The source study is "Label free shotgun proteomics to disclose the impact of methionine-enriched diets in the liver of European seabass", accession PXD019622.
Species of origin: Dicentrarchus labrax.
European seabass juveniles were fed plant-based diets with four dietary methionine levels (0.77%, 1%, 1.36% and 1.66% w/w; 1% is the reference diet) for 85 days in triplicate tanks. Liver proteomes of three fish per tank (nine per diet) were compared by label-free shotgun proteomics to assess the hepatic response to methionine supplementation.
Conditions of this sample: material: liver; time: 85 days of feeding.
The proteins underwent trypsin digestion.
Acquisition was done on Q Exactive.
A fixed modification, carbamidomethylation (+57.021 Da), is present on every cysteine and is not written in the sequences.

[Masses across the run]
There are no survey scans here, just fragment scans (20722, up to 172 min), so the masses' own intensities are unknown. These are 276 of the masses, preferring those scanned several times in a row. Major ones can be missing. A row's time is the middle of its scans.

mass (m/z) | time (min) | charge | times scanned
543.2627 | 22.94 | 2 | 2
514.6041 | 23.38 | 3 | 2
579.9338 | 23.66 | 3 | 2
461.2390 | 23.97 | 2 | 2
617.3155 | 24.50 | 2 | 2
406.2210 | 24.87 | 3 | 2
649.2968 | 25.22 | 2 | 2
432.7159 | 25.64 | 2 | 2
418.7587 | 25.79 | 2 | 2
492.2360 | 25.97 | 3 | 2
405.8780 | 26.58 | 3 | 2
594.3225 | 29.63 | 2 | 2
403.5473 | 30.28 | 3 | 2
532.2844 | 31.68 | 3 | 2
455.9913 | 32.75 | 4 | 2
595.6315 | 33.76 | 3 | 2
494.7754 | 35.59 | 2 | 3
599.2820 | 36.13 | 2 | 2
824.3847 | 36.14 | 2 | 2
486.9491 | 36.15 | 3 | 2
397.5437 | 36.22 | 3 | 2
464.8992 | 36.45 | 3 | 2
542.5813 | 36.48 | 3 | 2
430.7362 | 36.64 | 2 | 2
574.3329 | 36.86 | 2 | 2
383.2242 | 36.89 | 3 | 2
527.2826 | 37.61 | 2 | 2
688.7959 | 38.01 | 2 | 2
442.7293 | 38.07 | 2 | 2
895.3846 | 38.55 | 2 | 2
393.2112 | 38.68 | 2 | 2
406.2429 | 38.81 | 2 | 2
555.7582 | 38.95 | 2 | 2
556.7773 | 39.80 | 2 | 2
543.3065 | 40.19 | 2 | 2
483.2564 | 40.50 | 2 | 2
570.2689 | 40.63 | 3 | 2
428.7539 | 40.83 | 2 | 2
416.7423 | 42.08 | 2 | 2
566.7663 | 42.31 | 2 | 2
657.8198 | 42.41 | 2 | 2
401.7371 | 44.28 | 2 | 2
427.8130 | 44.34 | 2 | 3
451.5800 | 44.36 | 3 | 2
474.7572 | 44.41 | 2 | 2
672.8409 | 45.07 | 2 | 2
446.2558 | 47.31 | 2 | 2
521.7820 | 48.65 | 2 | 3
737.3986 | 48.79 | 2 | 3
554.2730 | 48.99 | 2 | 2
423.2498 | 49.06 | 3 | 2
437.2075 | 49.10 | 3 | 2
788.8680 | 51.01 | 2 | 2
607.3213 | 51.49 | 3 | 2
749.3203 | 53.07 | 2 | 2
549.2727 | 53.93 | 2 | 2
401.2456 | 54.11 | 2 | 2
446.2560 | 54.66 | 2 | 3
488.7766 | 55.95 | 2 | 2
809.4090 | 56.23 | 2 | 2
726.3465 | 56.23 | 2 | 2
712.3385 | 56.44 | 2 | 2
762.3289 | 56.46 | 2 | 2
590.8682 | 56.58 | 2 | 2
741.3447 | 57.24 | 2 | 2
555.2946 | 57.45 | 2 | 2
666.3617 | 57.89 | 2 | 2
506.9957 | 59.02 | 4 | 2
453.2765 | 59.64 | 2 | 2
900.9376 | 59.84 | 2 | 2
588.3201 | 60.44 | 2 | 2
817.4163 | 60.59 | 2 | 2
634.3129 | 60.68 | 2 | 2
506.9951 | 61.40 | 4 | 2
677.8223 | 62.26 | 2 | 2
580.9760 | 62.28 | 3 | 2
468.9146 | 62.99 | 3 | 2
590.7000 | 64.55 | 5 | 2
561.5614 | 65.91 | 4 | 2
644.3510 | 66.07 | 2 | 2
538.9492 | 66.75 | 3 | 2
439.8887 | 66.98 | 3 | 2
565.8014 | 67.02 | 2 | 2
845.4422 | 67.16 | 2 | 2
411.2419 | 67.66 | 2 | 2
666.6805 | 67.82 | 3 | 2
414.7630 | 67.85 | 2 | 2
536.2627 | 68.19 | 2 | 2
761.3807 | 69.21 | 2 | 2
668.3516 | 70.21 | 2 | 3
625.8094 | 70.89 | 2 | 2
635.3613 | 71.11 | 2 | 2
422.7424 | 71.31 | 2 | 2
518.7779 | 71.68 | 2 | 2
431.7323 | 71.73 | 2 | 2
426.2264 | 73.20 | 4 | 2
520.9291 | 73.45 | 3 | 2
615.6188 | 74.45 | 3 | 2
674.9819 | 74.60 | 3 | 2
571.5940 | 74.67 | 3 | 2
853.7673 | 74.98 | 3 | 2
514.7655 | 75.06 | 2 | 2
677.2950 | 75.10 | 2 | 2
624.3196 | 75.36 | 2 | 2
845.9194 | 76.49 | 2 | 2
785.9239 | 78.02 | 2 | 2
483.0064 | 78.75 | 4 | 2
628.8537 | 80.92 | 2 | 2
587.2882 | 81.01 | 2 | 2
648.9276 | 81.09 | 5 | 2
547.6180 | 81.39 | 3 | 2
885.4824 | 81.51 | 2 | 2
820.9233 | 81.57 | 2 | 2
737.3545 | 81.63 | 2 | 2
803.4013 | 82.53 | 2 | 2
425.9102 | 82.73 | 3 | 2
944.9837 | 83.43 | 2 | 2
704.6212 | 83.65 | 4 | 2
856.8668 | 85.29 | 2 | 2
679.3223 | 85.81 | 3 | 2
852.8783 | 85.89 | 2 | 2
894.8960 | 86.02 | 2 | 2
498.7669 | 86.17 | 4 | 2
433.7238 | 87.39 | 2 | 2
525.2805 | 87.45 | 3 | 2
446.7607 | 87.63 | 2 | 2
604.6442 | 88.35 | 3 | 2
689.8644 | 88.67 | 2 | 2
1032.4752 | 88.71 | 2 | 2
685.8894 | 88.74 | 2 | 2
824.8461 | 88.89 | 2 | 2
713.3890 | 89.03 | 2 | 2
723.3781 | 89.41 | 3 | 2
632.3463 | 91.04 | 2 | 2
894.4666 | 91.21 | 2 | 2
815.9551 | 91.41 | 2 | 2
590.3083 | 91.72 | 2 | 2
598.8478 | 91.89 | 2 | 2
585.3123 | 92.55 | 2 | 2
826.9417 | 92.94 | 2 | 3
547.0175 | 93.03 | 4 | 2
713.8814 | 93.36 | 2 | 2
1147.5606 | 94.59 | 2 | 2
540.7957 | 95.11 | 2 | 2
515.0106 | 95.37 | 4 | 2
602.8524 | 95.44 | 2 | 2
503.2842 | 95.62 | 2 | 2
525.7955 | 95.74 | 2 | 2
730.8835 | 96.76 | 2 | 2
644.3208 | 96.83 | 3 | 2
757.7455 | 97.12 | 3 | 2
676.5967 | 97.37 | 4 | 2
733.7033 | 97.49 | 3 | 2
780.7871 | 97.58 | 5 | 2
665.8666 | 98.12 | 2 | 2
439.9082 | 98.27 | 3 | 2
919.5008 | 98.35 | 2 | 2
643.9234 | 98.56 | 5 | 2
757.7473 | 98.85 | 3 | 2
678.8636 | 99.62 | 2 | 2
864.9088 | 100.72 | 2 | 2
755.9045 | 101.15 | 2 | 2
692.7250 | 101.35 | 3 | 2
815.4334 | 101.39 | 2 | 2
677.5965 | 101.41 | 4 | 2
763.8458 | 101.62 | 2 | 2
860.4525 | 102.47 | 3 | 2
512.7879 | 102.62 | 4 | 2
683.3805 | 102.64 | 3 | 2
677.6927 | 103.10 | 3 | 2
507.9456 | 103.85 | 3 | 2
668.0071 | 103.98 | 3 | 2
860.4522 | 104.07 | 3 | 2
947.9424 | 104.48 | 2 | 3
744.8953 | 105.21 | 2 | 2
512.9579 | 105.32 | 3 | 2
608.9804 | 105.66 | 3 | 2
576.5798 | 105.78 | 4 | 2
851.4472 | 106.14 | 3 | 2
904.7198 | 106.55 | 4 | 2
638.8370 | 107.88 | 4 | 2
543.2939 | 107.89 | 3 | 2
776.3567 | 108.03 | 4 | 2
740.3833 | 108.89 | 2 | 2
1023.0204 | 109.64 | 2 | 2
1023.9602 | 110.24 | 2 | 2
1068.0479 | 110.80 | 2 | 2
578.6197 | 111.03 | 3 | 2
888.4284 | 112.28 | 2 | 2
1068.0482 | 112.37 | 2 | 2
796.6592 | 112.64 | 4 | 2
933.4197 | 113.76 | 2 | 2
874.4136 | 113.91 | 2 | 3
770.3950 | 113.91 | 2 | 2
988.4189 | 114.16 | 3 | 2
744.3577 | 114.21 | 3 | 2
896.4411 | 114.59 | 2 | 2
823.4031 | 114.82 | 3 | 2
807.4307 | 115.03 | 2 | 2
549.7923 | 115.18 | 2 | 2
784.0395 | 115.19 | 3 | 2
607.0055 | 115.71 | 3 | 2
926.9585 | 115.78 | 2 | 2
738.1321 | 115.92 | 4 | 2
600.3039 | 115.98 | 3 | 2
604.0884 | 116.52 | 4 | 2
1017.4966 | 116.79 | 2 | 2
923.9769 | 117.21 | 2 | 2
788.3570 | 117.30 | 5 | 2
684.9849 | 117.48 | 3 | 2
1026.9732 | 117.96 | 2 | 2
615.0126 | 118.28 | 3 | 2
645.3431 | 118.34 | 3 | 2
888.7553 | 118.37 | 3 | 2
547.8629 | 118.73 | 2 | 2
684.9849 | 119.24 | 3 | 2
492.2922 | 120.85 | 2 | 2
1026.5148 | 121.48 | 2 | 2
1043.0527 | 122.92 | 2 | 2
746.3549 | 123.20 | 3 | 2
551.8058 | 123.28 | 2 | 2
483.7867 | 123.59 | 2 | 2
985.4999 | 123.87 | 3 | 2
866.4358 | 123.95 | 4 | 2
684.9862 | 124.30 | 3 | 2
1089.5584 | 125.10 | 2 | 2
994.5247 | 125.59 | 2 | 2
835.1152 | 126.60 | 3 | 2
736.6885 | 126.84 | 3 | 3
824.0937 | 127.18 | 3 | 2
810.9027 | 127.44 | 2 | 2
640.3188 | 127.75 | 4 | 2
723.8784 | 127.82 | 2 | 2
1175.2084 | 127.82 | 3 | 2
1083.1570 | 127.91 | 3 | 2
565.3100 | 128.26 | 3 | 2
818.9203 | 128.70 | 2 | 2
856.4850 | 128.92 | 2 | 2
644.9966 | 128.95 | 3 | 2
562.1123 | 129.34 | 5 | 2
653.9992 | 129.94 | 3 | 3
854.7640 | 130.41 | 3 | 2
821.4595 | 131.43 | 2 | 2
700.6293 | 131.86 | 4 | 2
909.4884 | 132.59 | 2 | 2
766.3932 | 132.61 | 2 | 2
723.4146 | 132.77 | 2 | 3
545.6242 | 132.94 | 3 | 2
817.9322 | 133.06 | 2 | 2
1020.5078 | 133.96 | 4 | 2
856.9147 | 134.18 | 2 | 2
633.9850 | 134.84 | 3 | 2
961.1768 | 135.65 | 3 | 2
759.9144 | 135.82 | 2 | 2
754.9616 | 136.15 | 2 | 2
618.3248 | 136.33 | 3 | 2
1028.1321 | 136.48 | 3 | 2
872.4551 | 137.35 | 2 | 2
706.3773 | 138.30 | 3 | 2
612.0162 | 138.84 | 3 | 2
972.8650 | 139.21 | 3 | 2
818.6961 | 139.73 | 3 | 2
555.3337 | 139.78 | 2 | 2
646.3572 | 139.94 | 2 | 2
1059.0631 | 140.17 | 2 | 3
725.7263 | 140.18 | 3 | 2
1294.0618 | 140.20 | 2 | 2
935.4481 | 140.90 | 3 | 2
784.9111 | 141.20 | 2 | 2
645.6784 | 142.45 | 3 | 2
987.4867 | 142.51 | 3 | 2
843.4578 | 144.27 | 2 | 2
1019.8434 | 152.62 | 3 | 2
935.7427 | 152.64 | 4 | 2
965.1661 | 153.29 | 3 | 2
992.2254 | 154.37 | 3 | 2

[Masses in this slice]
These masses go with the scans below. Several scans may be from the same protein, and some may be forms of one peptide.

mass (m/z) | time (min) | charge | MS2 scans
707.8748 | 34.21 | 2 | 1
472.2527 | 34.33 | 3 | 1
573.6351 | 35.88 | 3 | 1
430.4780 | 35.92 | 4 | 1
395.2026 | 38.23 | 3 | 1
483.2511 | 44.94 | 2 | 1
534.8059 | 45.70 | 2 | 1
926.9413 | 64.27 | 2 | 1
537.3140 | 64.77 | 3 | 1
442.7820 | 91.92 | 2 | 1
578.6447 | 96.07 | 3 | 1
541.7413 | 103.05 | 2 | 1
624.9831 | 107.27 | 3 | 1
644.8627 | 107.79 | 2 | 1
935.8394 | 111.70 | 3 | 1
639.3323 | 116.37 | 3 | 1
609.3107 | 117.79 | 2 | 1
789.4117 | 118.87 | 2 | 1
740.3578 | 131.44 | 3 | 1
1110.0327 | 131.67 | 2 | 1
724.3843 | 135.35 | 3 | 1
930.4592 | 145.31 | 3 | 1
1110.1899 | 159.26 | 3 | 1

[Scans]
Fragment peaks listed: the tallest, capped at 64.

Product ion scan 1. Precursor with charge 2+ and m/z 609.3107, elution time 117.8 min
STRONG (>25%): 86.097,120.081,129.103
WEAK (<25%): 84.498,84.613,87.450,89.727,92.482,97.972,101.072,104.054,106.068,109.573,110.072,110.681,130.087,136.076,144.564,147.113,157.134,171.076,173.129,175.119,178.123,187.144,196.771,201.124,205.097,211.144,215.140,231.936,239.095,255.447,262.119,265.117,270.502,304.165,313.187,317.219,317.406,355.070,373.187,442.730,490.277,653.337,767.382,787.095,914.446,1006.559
Peak identities: y1 +R 175.119, y4 +APF 490.277, y5 +Y 653.337, y6 +N 767.382, y7 +F 914.446, b2 +FG 205.097, b3 +V 304.165, imm(F) 120.081, imm(Y) 136.076
Putative peptide: FGVFNYAPFR
Confidence: 0.99
Source protein: Zinc finger MYND-type containing 8 (A0A8C4EZ21)

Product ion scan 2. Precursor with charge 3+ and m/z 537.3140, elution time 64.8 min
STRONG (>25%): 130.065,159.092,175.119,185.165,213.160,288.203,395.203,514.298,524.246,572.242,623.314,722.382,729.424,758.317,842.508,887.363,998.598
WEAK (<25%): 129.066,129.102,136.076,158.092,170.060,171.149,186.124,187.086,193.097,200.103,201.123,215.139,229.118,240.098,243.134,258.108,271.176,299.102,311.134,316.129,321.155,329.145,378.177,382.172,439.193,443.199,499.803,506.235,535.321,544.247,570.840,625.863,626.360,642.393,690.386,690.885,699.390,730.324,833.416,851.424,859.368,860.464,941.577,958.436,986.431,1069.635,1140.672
Peak identities: y1 +R 175.119, y2 +L 288.203, y4 +PE 514.298, y5 +K 642.393, y6 +S 729.424, y7 +L 842.508, y8 +V 941.577, y9 +G 998.598, y9++ 499.803, y10 +A 1069.635, y10++ 535.321, y11 +A 1140.672, y11++ 570.840, y13++ +EQ 699.390, b2 +VL 213.160, y1-NH3 158.092, y2-NH3 271.176, y12-H2O++ 625.863, y12-NH3++ 626.360, y13-H2O++ 690.386, a2 185.165, int. AAG 200.103, int. EQA-H2O 311.134, int. EQA 329.145, y13-H2O++ isotope 690.885
Putative peptide: VLEQAAGVLSKPELR
Confidence: 0.99
Source protein: Saccharopine dehydrogenase-like oxidoreductase (LOC127351551, A0A8C4GH44)
Probably co-isolated: RDNGEWEVVEGYR (3+, m/z 536.92): y3 395.203, b4 443.199, y4 524.246, b5 572.242, y5 623.314, y6 722.382, b6 758.317, y7 851.424, b7 887.363, b8 986.431

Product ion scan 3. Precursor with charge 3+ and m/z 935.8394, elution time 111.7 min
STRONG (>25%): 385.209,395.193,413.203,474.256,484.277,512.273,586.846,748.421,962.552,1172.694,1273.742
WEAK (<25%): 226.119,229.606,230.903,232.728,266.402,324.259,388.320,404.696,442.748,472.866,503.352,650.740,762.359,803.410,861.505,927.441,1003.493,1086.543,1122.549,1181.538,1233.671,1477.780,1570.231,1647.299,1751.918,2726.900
Peak identities: none made
Putative peptide: unknown

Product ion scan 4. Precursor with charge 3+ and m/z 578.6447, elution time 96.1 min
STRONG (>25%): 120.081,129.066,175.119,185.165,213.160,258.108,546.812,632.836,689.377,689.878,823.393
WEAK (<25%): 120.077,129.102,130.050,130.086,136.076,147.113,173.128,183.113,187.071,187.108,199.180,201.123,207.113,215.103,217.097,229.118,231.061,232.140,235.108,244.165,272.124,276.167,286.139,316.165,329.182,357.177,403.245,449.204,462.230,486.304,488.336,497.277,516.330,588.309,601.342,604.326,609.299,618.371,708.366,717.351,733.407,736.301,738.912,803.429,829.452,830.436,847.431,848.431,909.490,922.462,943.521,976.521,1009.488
Peak identities: y1 +R 175.119, y5 618.371, y8++ +FEV 497.277, y9++ +V 546.812, y10++ +D 604.326, y11++ +G 632.836, y12++ +L 689.377, y13++ +V 738.912, y14++ +E 803.429, b2 +AG 129.066, b3 +E 258.108, b4 +V 357.177, y5-NH3 601.342, y7-NH3 829.452, y8-NH3 976.521, a4 329.182, int. SI-CO 173.128, int. SI-H2O 183.113, int. VL-CO 185.165, int. GE 187.071, int. VS 187.108, int. SI 201.123, int. VL 213.160, int. DV 215.103, int. EV 229.118, int. GDV 272.124, int. GEV 286.139, imm(F) 120.081, y12++ isotope 689.878
Putative peptide: AGEVLGDVFEVSSIRR
Confidence: 0.99
Source protein: Zgc:152830 (zgc:152830, A0A8C4IL49)

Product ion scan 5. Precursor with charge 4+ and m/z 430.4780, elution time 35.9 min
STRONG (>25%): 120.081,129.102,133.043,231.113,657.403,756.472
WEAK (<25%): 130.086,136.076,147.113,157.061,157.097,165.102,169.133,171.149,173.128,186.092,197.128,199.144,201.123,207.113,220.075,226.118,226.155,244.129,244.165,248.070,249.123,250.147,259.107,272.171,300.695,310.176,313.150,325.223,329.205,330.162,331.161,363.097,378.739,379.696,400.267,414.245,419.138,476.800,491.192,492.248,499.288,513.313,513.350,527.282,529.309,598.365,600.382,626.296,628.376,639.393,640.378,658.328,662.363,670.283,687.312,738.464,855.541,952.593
Peak identities: y1 +K 147.113, y2 +P 244.165, y3 +R 400.267, y4 +L 513.350, y5 +S 600.382, y5++ 300.695, y6 +G 657.403, y6++ 329.205, y7 +V 756.472, y7++ 378.739, y8 +V 855.541, y9 +P 952.593, y9++ 476.800, y11++ +DK 598.365, y1-H2O 129.102, y1-NH3 130.086, y2-H2O 226.155, y6-H2O 639.393, y6-NH3 640.378, y7-H2O 738.464, b2-H2O 259.107, b3-H2O 419.138, a2 249.123, int. VG 157.097, int. PV-CO 169.133, int. VV-CO 171.149, int. SL-CO 173.128, int. PV 197.128, int. VV 199.144, int. SL 201.123, int. CS-CO 220.075, int. DK 244.129, int. CS 248.070, int. SDK-H2O 313.150, int. KPV 325.223, int. SDK 331.161, int. CSD 363.097, int. GSLR 414.245, int. CSDK 491.192, imm(F) 120.081, imm(C(cam)) 133.043
Putative peptide: EFCSDKPVVGSLRPK
Confidence: 0.99
Source protein: Acyl-coenzyme A oxidase (A0A8C4GXS4)

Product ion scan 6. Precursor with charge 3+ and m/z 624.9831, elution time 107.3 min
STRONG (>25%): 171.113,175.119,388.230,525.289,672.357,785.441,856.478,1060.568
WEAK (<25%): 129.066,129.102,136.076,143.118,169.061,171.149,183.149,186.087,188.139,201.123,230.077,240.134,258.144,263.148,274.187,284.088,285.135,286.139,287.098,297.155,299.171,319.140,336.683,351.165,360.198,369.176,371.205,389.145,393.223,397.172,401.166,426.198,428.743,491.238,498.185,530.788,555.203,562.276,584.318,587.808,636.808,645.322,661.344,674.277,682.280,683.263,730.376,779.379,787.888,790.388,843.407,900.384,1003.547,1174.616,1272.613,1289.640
Peak identities: y1 +R 175.119, y2 +V 274.187, y3 +N 388.230, y4 +H 525.289, y4++ 263.148, y5 +F 672.357, y5++ 336.683, y6 +L 785.441, y6++ 393.223, y7 +A 856.478, y7++ 428.743, y8 +F 1003.547, y9 +G 1060.568, y9++ 530.788, y10 +N 1174.616, y10++ 587.808, y11 +D 1289.640, y11++ 645.322, y13++ +GL 730.376, y14++ +N(deam) 787.888, b2 +LG 171.113, b3 +Q 299.171, y3-NH3 371.205, y11-NH3 1272.613, y11-NH3++ 636.808, y14-NH3++ 779.379, y15-NH3++ 843.407, b4-NH3 397.172, a2 143.118, int. GQ 186.087, int. DN 230.077, int. FH 285.135, int. N(deam)GL 286.139, int. DNG 287.098, int. NGF 319.140, int. N(deam)GLD 401.166
Putative peptide: LGQN(deam)GLDNGFALFHNVR
Confidence: 0.99
Source protein: Acyl-coenzyme A oxidase (A0A8C4GXS4)

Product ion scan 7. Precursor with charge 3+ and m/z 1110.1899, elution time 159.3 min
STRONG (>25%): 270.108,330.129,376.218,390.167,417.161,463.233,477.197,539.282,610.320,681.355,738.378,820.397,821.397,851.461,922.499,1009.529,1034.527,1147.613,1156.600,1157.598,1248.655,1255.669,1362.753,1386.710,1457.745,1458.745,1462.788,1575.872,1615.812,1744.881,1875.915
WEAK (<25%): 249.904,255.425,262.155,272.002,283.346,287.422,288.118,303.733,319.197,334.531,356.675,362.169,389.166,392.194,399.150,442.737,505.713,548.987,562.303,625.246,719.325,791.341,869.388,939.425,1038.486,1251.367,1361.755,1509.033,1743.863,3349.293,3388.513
Peak identities: y3 +TAK 319.197, y4 +G 376.218, y5 +Y 539.282, y6 +A 610.320, y7 +A 681.355, y8 +G 738.378, y9 +L 851.461, y10 +A 922.499, y11 +S 1009.529, y12 +F 1156.600, y13 +V 1255.669, y14 +M 1386.710, y15 +A 1457.745, y17 +SA 1615.812, y19 +GA 1743.863, b3 +(ac)-SAE 330.129, b4 +S 417.161, b4-H2O 399.150, b6-H2O 625.246, a4 389.166, int. AES-H2O 270.108, int. AES 288.118, int. PEY 390.167, int. PFF 392.194, int. PFFA 463.233, int. SPEY 477.197, int. PFFAV 562.303, y15 isotope 1458.745, y19 isotope 1744.881
Putative peptide: (ac)-SAESPEYSPFFAVMGASAAMVFSALGAAYGTAK
Confidence: 0.99
Source protein: V-type proton ATPase proteolipid subunit (VATL, E6ZGY2)

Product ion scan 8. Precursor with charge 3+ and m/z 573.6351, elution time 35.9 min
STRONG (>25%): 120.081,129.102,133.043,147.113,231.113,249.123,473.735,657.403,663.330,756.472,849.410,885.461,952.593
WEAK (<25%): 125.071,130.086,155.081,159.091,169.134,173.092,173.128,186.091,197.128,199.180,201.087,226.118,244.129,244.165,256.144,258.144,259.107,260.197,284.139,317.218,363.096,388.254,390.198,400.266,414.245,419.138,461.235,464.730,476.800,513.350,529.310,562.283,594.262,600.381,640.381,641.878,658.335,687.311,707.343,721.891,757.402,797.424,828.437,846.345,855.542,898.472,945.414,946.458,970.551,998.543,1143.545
Same neutral mass as scan 5, at another charge and at about the same time. Recurring here: that scan's y3, y4, y5, y6, y7, y8, y9 and y9++.
Peak identities: y1 +K 147.113, y2 +P 244.165, y3 +R 400.266, y4 +L 513.350, y5 +S 600.381, y6 +G 657.403, y7 +V 756.472, y8 +V 855.542, y9 +P 952.593, y9++ 476.800, y12++ +SDK 641.878, y13++ +C 721.891, y1-H2O 129.102, y1-NH3 130.086, y6-NH3 640.381, b2-H2O 259.107, b3-H2O 419.138, b7-H2O 846.345, b8-H2O 945.414, a2 249.123, int. PV-CO 169.134, int. PV 197.128, int. DK 244.129, int. GSL 258.144, int. CSD 363.096, int. GSLR 414.245, imm(F) 120.081, imm(C(cam)) 133.043
Putative peptide: EFCSDKPVVGSLRPK
Confidence: 0.99
Source protein: Acyl-coenzyme A oxidase (A0A8C4GXS4)
Probably co-isolated: MREQLVAGLK (2+, m/z 572.83): y2 260.197, y3 317.218, y4 388.254, b5 658.335, b6 757.402, b7 828.437, b8 885.461, b9 998.543

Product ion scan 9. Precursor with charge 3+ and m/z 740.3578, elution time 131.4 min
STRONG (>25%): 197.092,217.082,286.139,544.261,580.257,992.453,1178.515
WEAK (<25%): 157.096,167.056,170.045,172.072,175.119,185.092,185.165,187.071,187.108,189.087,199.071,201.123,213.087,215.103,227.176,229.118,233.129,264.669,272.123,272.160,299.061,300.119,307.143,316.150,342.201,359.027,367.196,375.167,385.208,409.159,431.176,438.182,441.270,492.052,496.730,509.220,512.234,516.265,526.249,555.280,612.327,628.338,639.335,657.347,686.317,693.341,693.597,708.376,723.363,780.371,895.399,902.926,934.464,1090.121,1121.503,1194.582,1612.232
Peak identities: y2 +CK 307.143, y3 +M 438.182, y4 +A 509.220, y5 +A 580.257, y6 +L 693.341, y7 +S 780.371, y8 +D 895.399, y9 +P 992.453, y9++ 496.730, y10 +E 1121.503, y11 +G 1178.515, b2 +SE 217.082, b3 +V 316.150, b4 +D 431.176, b5 +I 544.261, b6 +I 657.347, b2-H2O 199.071, b5-H2O 526.249, b6-H2O 639.335, a2 189.087, a5 516.265, int. VG 157.096, int. PD-CO 185.092, int. AD 187.071, int. VD-CO 187.108, int. SL 201.123, int. PD 213.087, int. VD 215.103, int. II 227.176, int. EV 229.118, int. DVG 272.123, int. SLA 272.160, int. VAD 286.139, int. PDS 300.119, int. DII 342.201, int. VADV 385.208, int. VDII 441.270, int. PDSLAA 555.280
Putative peptide: SEVDIIVADVGEPDSLAAMCK
Confidence: 0.99
Source protein: Saccharopine dehydrogenase-like oxidoreductase (LOC127351551, A0A8C4GH44)

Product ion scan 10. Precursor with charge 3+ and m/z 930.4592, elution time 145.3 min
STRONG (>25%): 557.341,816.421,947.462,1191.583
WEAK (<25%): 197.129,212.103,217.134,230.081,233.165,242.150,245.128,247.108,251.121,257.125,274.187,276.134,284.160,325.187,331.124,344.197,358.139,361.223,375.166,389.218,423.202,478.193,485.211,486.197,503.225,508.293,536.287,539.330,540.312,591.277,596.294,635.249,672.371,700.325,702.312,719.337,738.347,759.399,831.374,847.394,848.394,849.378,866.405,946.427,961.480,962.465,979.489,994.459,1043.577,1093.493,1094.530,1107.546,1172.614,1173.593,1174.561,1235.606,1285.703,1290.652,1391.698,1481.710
Peak identities: y2 +VR 274.187, y5 +PSV 557.341, y6 +D 672.371, y7 +S 759.399, y8 +G 816.421, y9 +M 947.462, y10 +F 1094.530, y11 +P 1191.583, y11++ 596.294, y12 +V 1290.652, y13 +T 1391.698, b3 +GAL 242.150, b4 +F 389.218, b5 +F 536.287, b8 +SNE 866.405, b9 +I 979.489, b10 +Q 1107.546, b11 +Q 1235.606, y5-H2O 539.330, y5-NH3 540.312, y11-NH3 1174.561, b8-H2O 848.394, b8-NH3 849.378, b9-H2O 961.480, b9-NH3 962.465, b13-H2O 1481.710, a4 361.223, a5 508.293, int. VP 197.129, int. PF-CO 217.134, int. PF 245.128, int. QQ 257.125, int. PSV 284.160, int. SNE 331.124, int. VPF 344.197, int. FSNE 478.193, int. PFMGSD 635.249
Putative peptide: GALFFSNEIQQYTVPFMGSDPSVVR
Confidence: 0.99
Source protein: Saccharopine dehydrogenase-like oxidoreductase (LOC127351551, A0A8C4GH44)

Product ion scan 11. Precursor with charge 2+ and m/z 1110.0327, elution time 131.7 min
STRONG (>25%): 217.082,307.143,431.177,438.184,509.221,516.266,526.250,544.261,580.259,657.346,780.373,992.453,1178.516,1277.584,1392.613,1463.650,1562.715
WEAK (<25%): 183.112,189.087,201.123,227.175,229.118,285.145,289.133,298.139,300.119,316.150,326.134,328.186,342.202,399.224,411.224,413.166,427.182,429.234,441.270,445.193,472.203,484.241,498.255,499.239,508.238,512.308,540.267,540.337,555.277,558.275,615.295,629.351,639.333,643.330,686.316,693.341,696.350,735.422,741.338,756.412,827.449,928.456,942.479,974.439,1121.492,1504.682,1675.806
The same neutral mass as scan 9, in a different charge state and at about the same time. The peaks in common include that scan's y3, y4, y5, y6, y7, y9, y10 and y11.
Peak identities: y2 +CK 307.143, y3 +M 438.184, y4 +A 509.221, y5 +A 580.259, y6 +L 693.341, y7 +S 780.373, y9 +PD 992.453, y10 +E 1121.492, y11 +G 1178.516, y12 +V 1277.584, y13 +D 1392.613, y14 +A 1463.650, y15 +V 1562.715, y16 +I 1675.806, b2 +SE 217.082, b3 +V 316.150, b4 +D 431.177, b5 +I 544.261, b6 +I 657.346, b7 +V 756.412, b8 +A 827.449, b9 +D 942.479, y2-H2O 289.133, y9-H2O 974.439, b3-H2O 298.139, b4-H2O 413.166, b5-H2O 526.250, b6-H2O 639.333, a2 189.087, a5 516.266, a6 629.351, int. SL-H2O 183.112, int. SL 201.123, int. II 227.175, int. EV 229.118, int. PDS 300.119, int. VDI 328.186, int. DII 342.202, int. IVAD 399.224, int. VDII 441.270, int. PDSLA 484.241, int. PDSLAA 555.277
Putative peptide: SEVDIIVADVGEPDSLAAMCK
Confidence: 0.99
Source protein: Saccharopine dehydrogenase-like oxidoreductase (LOC127351551, A0A8C4GH44)

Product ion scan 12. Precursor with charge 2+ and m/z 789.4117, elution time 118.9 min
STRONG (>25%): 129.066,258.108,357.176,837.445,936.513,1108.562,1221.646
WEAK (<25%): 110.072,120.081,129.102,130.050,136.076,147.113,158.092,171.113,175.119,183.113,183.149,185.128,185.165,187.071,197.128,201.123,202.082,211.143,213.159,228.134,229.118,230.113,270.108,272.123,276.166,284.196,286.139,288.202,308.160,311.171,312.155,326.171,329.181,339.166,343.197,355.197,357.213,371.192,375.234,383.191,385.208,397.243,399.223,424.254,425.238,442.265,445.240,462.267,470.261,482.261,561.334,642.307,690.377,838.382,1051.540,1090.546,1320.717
Against scan 4, the neutral mass is about 156.10 Da lighter. Recurring here: scan 4's b2, b3, b4 and y1. Shifted by that mass: that scan's y5 to 462.267 (y4 here).
Peak identities: y1 +R 175.119, y2 +I 288.202, y3 +S 375.234, y4 +S 462.267, y5 +V 561.334, y6 +E 690.377, y7 +F 837.445, y8 +V 936.513, y9 +D 1051.540, y10 +G 1108.562, y11 +L 1221.646, y12 +V 1320.717, b2 +AG 129.066, b3 +E 258.108, b4 +V 357.176, b5 +L 470.261, b7 +GD 642.307, y1-NH3 158.092, y4-NH3 445.240, y10-H2O 1090.546, b4-H2O 339.166, a3 230.113, a4 329.181, a5 442.265, int. LG 171.113, int. SI-H2O 183.113, int. VL-CO 185.165, int. GE 187.071, int. SI 201.123, int. VL 213.159, int. EV 229.118, int. GDV 272.123, int. GEV 286.139, int. VLGD 385.208, int. GEVL 399.223, imm(F) 120.081
Putative peptide: AGEVLGDVFEVSSIR
Confidence: 0.99
Source protein: Zgc:152830 (zgc:152830, A0A8C4IL49)

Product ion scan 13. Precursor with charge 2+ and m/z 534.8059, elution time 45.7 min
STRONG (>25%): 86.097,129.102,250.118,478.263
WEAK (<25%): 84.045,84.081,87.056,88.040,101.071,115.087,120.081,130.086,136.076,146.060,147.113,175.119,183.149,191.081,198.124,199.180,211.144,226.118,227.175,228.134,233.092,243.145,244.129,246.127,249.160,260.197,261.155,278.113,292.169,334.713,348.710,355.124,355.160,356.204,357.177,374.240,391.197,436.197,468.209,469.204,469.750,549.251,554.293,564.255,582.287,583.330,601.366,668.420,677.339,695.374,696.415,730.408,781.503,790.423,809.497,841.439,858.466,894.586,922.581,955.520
Peak identities: y1 +K 147.113, y2 +N 261.155, y3 +L 374.240, y5 +NL 601.366, y6 +E 730.408, y7 +Q 858.466, y8 +P 955.520, y8++ 478.263, b2 +IP 211.144, b5 +QEN 582.287, b6 +L 695.374, y1-H2O 129.102, y1-NH3 130.086, y2-H2O 243.145, y2-NH3 244.129, y7-NH3 841.439, y8-NH3++ 469.750, a2 183.149, a5 554.293, int. PQ-CO 198.124, int. LL-CO 199.180, int. PQ 226.118, int. LL 227.175, int. NL 228.134, int. PQE 355.160, int. ENL 357.177, int. PQEN 469.204, imm(E-H2O) 84.045, imm(K-NH3) 84.081, imm(L/I) 86.097, imm(N) 87.056, imm(Q) 101.071
Putative peptide: IPQENLLNK
Confidence: 0.99
Source protein: Acyl-coenzyme A oxidase (A0A8C4GXS4)
Probably co-isolated: RAQLNIILK (2+, m/z 534.85): y2 260.197, b3 356.204, b5 583.330, b6 696.415, b7 809.497, b8 922.581

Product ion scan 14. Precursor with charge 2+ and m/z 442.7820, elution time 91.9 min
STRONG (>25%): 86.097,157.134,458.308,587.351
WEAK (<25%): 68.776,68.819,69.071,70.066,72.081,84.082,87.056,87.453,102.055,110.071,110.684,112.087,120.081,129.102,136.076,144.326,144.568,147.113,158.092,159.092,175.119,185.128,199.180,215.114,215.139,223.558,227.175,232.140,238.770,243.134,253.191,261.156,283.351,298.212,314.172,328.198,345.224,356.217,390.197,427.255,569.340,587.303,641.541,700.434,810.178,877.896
Peak identities: y1 +R 175.119, y2 +G 232.140, y3 +L 345.224, y4 +I 458.308, y5 +E 587.351, y6 +I 700.434, b2 +AL 185.128, b3 +I 298.212, b4 +E 427.255, y1-NH3 158.092, y2-NH3 215.114, y3-NH3 328.198, y5-H2O 569.340, a2 157.134, int. LI-CO 199.180, int. IE-CO 215.139, int. LI 227.175, int. IE 243.134, int. LIE 356.217, imm(L/I) 86.097, imm(E) 102.055, imm(R-NH3) 112.087
Putative peptide: ALIEILGR
Confidence: 0.99
Source protein: Hydroxyacylglutathione hydrolase, mitochondrial (LOC127356171, A0A8C4EV95)

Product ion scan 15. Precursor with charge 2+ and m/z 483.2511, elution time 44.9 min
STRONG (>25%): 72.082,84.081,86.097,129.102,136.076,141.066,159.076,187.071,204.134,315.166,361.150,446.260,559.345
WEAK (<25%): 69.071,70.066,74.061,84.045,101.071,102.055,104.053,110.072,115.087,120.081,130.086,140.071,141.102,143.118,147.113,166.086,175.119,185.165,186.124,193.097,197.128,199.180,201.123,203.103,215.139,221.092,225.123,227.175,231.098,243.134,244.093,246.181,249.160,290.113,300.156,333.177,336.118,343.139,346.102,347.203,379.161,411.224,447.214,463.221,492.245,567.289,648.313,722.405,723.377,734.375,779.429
Peak identities: y1 +K 147.113, y2 +G 204.134, y3 +E 333.177, y4 +L 446.260, y5 +I 559.345, y6 +Y 722.405, y7 +G 779.429, b2 +AD 187.071, b3 +G 244.093, y1-H2O 129.102, y1-NH3 130.086, y2-H2O 186.124, y3-H2O 315.166, a2 159.076, int. GY-CO 193.097, int. IL-CO 199.180, int. LE-CO 215.139, int. GY 221.092, int. LE-H2O 225.123, int. IL 227.175, int. LE 243.134, int. LEG 300.156, int. DGY 336.118, imm(E-H2O) 84.045, imm(K-NH3) 84.081, imm(L/I) 86.097, imm(E) 102.055, imm(Y) 136.076
Putative peptide: ADGYILEGK
Confidence: 0.99
Source protein: 40S ribosomal protein S8 (rps8a, A0A8C4IZ22)

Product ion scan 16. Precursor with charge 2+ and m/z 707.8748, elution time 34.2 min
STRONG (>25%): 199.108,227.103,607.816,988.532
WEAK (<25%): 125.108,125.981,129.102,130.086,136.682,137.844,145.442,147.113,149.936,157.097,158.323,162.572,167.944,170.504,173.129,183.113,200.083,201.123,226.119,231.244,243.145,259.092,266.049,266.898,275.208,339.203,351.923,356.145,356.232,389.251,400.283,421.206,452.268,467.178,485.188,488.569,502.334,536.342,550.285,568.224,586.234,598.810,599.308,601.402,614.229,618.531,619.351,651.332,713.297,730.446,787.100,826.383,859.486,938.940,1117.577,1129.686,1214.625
Peak identities: y1 +K 147.113, y2 +K 275.208, y3 +N 389.251, y4 +L 502.334, y5 +V 601.402, y6 +E 730.446, y7 +E 859.486, y8 +E 988.532, y9 +E 1117.577, y10 +P 1214.625, y10++ 607.816, y11++ +S 651.332, b2 +LS 201.123, y1-H2O 129.102, y1-NH3 130.086, y9-H2O++ 550.285, y10-H2O++ 598.810, y10-NH3++ 599.308, b2-H2O 183.113, a2 173.129, int. PE-CO 199.108, int. PE 227.103, int. NK 243.145, int. EE 259.092, int. PEE 356.145, int. LNK 356.232, int. PEEE 485.188, int. PEEEE 614.229, int. PEEEEV 713.297
Putative peptide: LSPEEEEVLNKK
Confidence: 0.99
Source protein: 40S ribosomal protein S8 (rps8a, A0A8C4IZ22)

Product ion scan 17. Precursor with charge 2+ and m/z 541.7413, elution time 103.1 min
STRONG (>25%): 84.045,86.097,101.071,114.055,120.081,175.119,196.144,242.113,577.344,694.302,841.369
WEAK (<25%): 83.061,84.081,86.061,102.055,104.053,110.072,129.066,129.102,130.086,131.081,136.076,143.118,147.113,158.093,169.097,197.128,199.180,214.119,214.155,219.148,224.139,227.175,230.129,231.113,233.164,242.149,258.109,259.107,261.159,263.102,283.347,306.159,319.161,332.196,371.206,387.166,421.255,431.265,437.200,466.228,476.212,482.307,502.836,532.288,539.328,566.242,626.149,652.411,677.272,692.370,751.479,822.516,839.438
Peak identities: y1 +R 175.119, y2 +M 306.159, y3 +M 437.200, y4 +E 566.242, y5 +Q 694.302, y6 +F 841.369, b1 +(ac)-A 114.055, b2 +Q 242.113, y1-NH3 158.093, y5-NH3 677.272, y7-H2O++ 476.212, a1 86.061, a2 214.119, imm(E-H2O) 84.045, imm(Q) 101.071, imm(E) 102.055, imm(M) 104.053, imm(F) 120.081
Putative peptide: (ac)-AQFQEMMR
Confidence: 0.99
Source protein: UTP--glucose-1-phosphate uridylyltransferase (ugp2b, A0A8C4FEI9)

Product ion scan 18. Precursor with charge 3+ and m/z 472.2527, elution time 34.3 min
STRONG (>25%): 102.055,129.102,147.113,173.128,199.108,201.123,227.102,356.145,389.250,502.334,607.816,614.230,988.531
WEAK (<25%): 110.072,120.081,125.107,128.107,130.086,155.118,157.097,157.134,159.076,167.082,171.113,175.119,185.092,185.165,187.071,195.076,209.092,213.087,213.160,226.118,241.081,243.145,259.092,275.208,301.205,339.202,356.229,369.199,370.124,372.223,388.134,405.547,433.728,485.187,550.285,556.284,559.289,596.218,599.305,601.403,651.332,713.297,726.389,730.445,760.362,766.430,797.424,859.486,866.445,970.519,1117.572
Same neutral mass as scan 16, in a different charge state and at about the same time. The peaks in common include scan 16's y4, y5, y6, y7, y8, y9, y10++ and y11++.
Peak identities: y1 +K 147.113, y2 +K 275.208, y3 +N 389.250, y4 +L 502.334, y5 +V 601.403, y5++ 301.205, y6 +E 730.445, y7 +E 859.486, y8 +E 988.531, y9 +E 1117.572, y9++ 559.289, y10++ +P 607.816, y10+++ 405.547, y11++ +S 651.332, b2 +LS 201.123, y1-H2O 129.102, y1-NH3 130.086, y3-NH3 372.223, y8-H2O 970.519, y9-H2O++ 550.285, y10-NH3++ 599.305, a2 173.128, int. SP-CO 157.097, int. SP-H2O 167.082, int. SP 185.092, int. VL-CO 185.165, int. PE-CO 199.108, int. PE-H2O 209.092, int. VL 213.160, int. PE 227.102, int. EE-H2O 241.081, int. NK 243.145, int. EE 259.092, int. PEE 356.145, int. LNK 356.229, int. EEE-H2O 370.124, int. EEE 388.134, int. PEEE 485.187, int. PEEEE 614.230, int. PEEEEV 713.297, imm(E) 102.055
Putative peptide: LSPEEEEVLNKK
Confidence: 0.99
Source protein: 40S ribosomal protein S8 (rps8a, A0A8C4IZ22)

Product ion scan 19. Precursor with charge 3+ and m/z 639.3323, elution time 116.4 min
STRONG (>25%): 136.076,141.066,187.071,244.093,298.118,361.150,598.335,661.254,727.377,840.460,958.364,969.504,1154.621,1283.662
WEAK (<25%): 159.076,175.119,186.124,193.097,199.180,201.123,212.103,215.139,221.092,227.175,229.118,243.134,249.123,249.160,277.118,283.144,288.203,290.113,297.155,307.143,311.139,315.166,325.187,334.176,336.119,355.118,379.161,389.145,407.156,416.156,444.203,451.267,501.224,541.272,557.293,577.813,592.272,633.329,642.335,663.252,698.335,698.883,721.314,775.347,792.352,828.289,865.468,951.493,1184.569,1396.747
Against scan 15, the neutral mass is about 950.49 Da heavier. Shared peaks include scan 15's b2 and b3. Moved by the same mass: scan 15's y2 to 1154.621 (y9 here), y3 to 1283.662 (y10 here), y4 to 1396.747 (y11 here).
Peak identities: y1 +R 175.119, y2 +L 288.203, y3 +Y 451.267, y4 +F 598.335, y5 +E 727.377, y6 +L 840.460, y7 +E 969.504, y9 +GK 1154.621, y9++ 577.813, y10 +E 1283.662, y10++ 642.335, y11 +L 1396.747, y11++ 698.883, y14++ +GYI 865.468, b2 +AD 187.071, b3 +G 244.093, b4 +Y 407.156, b6 +IL 633.329, y7-H2O 951.493, b4-H2O 389.145, a2 159.076, a4 379.161, int. GK 186.124, int. GY-CO 193.097, int. IL-CO 199.180, int. LE-CO 215.139, int. GY 221.092, int. IL 227.175, int. LE 243.134, int. EF-CO 249.123, int. EF 277.118, int. FY-CO 283.144, int. EGK-H2O 297.155, int. FY 311.139, int. EGK 315.166, int. GYI 334.176, int. DGY 336.119, imm(Y) 136.076
Putative peptide: ADGYILEGKELEFYLR
Confidence: 0.99
Source protein: 40S ribosomal protein S8 (rps8a, A0A8C4IZ22)

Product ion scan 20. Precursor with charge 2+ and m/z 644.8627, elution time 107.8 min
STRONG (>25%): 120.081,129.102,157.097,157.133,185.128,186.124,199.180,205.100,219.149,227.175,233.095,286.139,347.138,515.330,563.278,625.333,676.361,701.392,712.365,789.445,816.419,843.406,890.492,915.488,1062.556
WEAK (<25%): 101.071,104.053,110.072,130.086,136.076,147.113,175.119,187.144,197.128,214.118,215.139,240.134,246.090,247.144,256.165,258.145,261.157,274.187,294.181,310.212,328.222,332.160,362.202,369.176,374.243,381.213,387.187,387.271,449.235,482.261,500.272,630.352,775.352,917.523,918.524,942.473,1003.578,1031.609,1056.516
Peak identities: none made
Putative peptide: unknown

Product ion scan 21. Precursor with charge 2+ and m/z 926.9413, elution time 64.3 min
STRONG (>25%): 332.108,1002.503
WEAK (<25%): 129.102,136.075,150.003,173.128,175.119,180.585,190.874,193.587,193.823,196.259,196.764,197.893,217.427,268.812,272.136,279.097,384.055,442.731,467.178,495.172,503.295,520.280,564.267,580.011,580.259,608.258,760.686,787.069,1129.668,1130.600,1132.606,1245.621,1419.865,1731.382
Peak identities: y1 +R 175.119, y4 +TIN 503.295, y8 1002.503, y9 +K 1130.600, y10 +D 1245.621, b3 +TDD 332.108, b4 +Y 495.172, b5 +L 608.258, y2-NH3 272.136, a4 467.178, a5 580.259, int. DY 279.097, int. YLDK 520.280, imm(Y) 136.075
Putative peptide: TDDYLDKPCIETINR
Confidence: 0.99
Source protein: Rab GDP dissociation inhibitor (A0A8C4NUK5)

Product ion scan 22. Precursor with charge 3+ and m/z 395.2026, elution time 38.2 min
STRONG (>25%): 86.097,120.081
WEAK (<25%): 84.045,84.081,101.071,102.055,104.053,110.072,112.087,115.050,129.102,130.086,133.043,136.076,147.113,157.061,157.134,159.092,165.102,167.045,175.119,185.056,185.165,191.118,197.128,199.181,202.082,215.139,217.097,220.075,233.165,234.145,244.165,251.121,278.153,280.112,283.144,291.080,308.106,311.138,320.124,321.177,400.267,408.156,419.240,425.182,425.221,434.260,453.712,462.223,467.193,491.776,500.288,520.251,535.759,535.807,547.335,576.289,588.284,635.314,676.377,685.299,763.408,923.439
Peak identities: y1 +K 147.113, y2 +P 244.165, y3 +R 400.267, y4 +F 547.335, y5 +E 676.377, y6 +S 763.408, y7 +C 923.439, y7++ 462.223, y8++ +F 535.759, y1-H2O 129.102, y1-NH3 130.086, y7-NH3++ 453.712, a2 233.165, int. FC-CO 280.112, int. FC 308.106, int. SEFR 520.251, imm(E-H2O) 84.045, imm(K-NH3) 84.081, imm(L/I) 86.097, imm(E) 102.055, imm(R-NH3) 112.087, imm(F) 120.081, imm(C(cam)) 133.043
Putative peptide: IFCSEFRPK
Confidence: 0.99
Source protein: HMG box domain-containing protein (LOC127363815, A0A8P4JXV2)

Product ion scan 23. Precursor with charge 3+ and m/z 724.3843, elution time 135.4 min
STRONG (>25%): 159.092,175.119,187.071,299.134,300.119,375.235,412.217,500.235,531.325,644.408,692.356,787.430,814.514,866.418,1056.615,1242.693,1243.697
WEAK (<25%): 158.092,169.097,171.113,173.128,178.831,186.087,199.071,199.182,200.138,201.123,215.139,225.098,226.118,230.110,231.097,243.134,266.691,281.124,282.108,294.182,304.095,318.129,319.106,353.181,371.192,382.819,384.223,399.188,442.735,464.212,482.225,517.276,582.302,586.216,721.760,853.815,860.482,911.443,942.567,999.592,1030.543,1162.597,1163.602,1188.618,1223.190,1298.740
Peak identities: y1 +R 175.119, y3 +SI 375.235, y5 +GV 531.325, y6 +L 644.408, y8 +GL 814.514, y9 +Q 942.567, y10 +G 999.592, y11 +G 1056.615, y12 +W 1242.693, b3 +EST 318.129, y1-NH3 158.092, b2-H2O 199.071, b3-H2O 300.119, b4-H2O 399.188, b5-H2O 500.235, b9-H2O 911.443, int. GL 171.113, int. TV-CO 173.128, int. GQ 186.087, int. TV 201.123, int. PSN-H2O 281.124, int. PSN 299.134, int. PSNL 412.217, imm(W) 159.092, y12 isotope 1243.697
Putative peptide: ESTVTPSNLWGGQGLLGVSIR
Confidence: 0.99
Source protein: PDZ GRASP-type domain-containing protein (LOC127373537, A0A8C4DF36)

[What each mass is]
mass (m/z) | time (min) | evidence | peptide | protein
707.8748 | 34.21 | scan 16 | LSPEEEEVLNKK | rps8a
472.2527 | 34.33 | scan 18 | LSPEEEEVLNKK | rps8a
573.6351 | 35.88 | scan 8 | EFCSDKPVVGSLRPK | Acyl-coenzyme A oxidase (A0A8C4GXS4)
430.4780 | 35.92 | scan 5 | EFCSDKPVVGSLRPK | Acyl-coenzyme A oxidase (A0A8C4GXS4)
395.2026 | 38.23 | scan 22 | IFCSEFRPK | HMG box domain-containing protein (A0A8P4JXV2)
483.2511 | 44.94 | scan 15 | ADGYILEGK | rps8a
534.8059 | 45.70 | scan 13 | IPQENLLNK | Acyl-coenzyme A oxidase (A0A8C4GXS4)
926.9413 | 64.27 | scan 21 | TDDYLDKPCIETINR | Rab GDP dissociation inhibitor (A0A8C4NUK5)
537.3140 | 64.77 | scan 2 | VLEQAAGVLSKPELR | Saccharopine dehydrogenase-like oxidoreductase (A0A8C4GH44)
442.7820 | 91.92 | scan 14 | ALIEILGR | Hydroxyacylglutathione hydrolase, mitochondrial (A0A8C4EV95)
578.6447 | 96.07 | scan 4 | AGEVLGDVFEVSSIRR | Zgc:152830 (A0A8C4IL49)
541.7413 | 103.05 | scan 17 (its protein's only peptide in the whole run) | (ac)-AQFQEMMR | ugp2b (rests on one peptide)
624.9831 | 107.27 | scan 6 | LGQN(deam)GLDNGFALFHNVR | Acyl-coenzyme A oxidase (A0A8C4GXS4)
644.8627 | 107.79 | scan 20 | no label | -
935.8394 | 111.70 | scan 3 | no label | -
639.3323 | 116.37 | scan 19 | ADGYILEGKELEFYLR | rps8a
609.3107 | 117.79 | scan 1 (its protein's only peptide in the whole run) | FGVFNYAPFR | Zinc finger MYND-type containing 8 (A0A8C4EZ21) (rests on one peptide)
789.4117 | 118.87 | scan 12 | AGEVLGDVFEVSSIR | Zgc:152830 (A0A8C4IL49)
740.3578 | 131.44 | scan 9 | SEVDIIVADVGEPDSLAAMCK | Saccharopine dehydrogenase-like oxidoreductase (A0A8C4GH44)
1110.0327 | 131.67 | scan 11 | SEVDIIVADVGEPDSLAAMCK | Saccharopine dehydrogenase-like oxidoreductase (A0A8C4GH44)
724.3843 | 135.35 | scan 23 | ESTVTPSNLWGGQGLLGVSIR | PDZ GRASP-type domain-containing protein (A0A8C4DF36)
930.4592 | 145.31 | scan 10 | GALFFSNEIQQYTVPFMGSDPSVVR | Saccharopine dehydrogenase-like oxidoreductase (A0A8C4GH44)
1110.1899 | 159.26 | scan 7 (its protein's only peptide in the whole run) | (ac)-SAESPEYSPFFAVMGASAAMVFSALGAAYGTAK | VATL (rests on one peptide)

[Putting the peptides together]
- Scans 2, 9, 10 and 11: 3 peptides of Saccharopine dehydrogenase-like oxidoreductase (LOC127351551, A0A8C4GH44). These scans cover residues 58-93 and 236-260 of its 427 residues.
- Scans 4 and 12: 2 peptides of Zgc:152830 (zgc:152830, A0A8C4IL49). These scans cover residues 412-427 of its 517 residues.
- Scans 5, 6, 8 and 13: 3 peptides of Acyl-coenzyme A oxidase (A0A8C4GXS4). These scans cover residues 311-336 and 716-730 of its 731 residues.
- Scans 15, 16, 18 and 19: 3 peptides of 40S ribosomal protein S8 (rps8a, A0A8C4IZ22). These scans cover residues 132-143 and 188-203 of its 211 residues.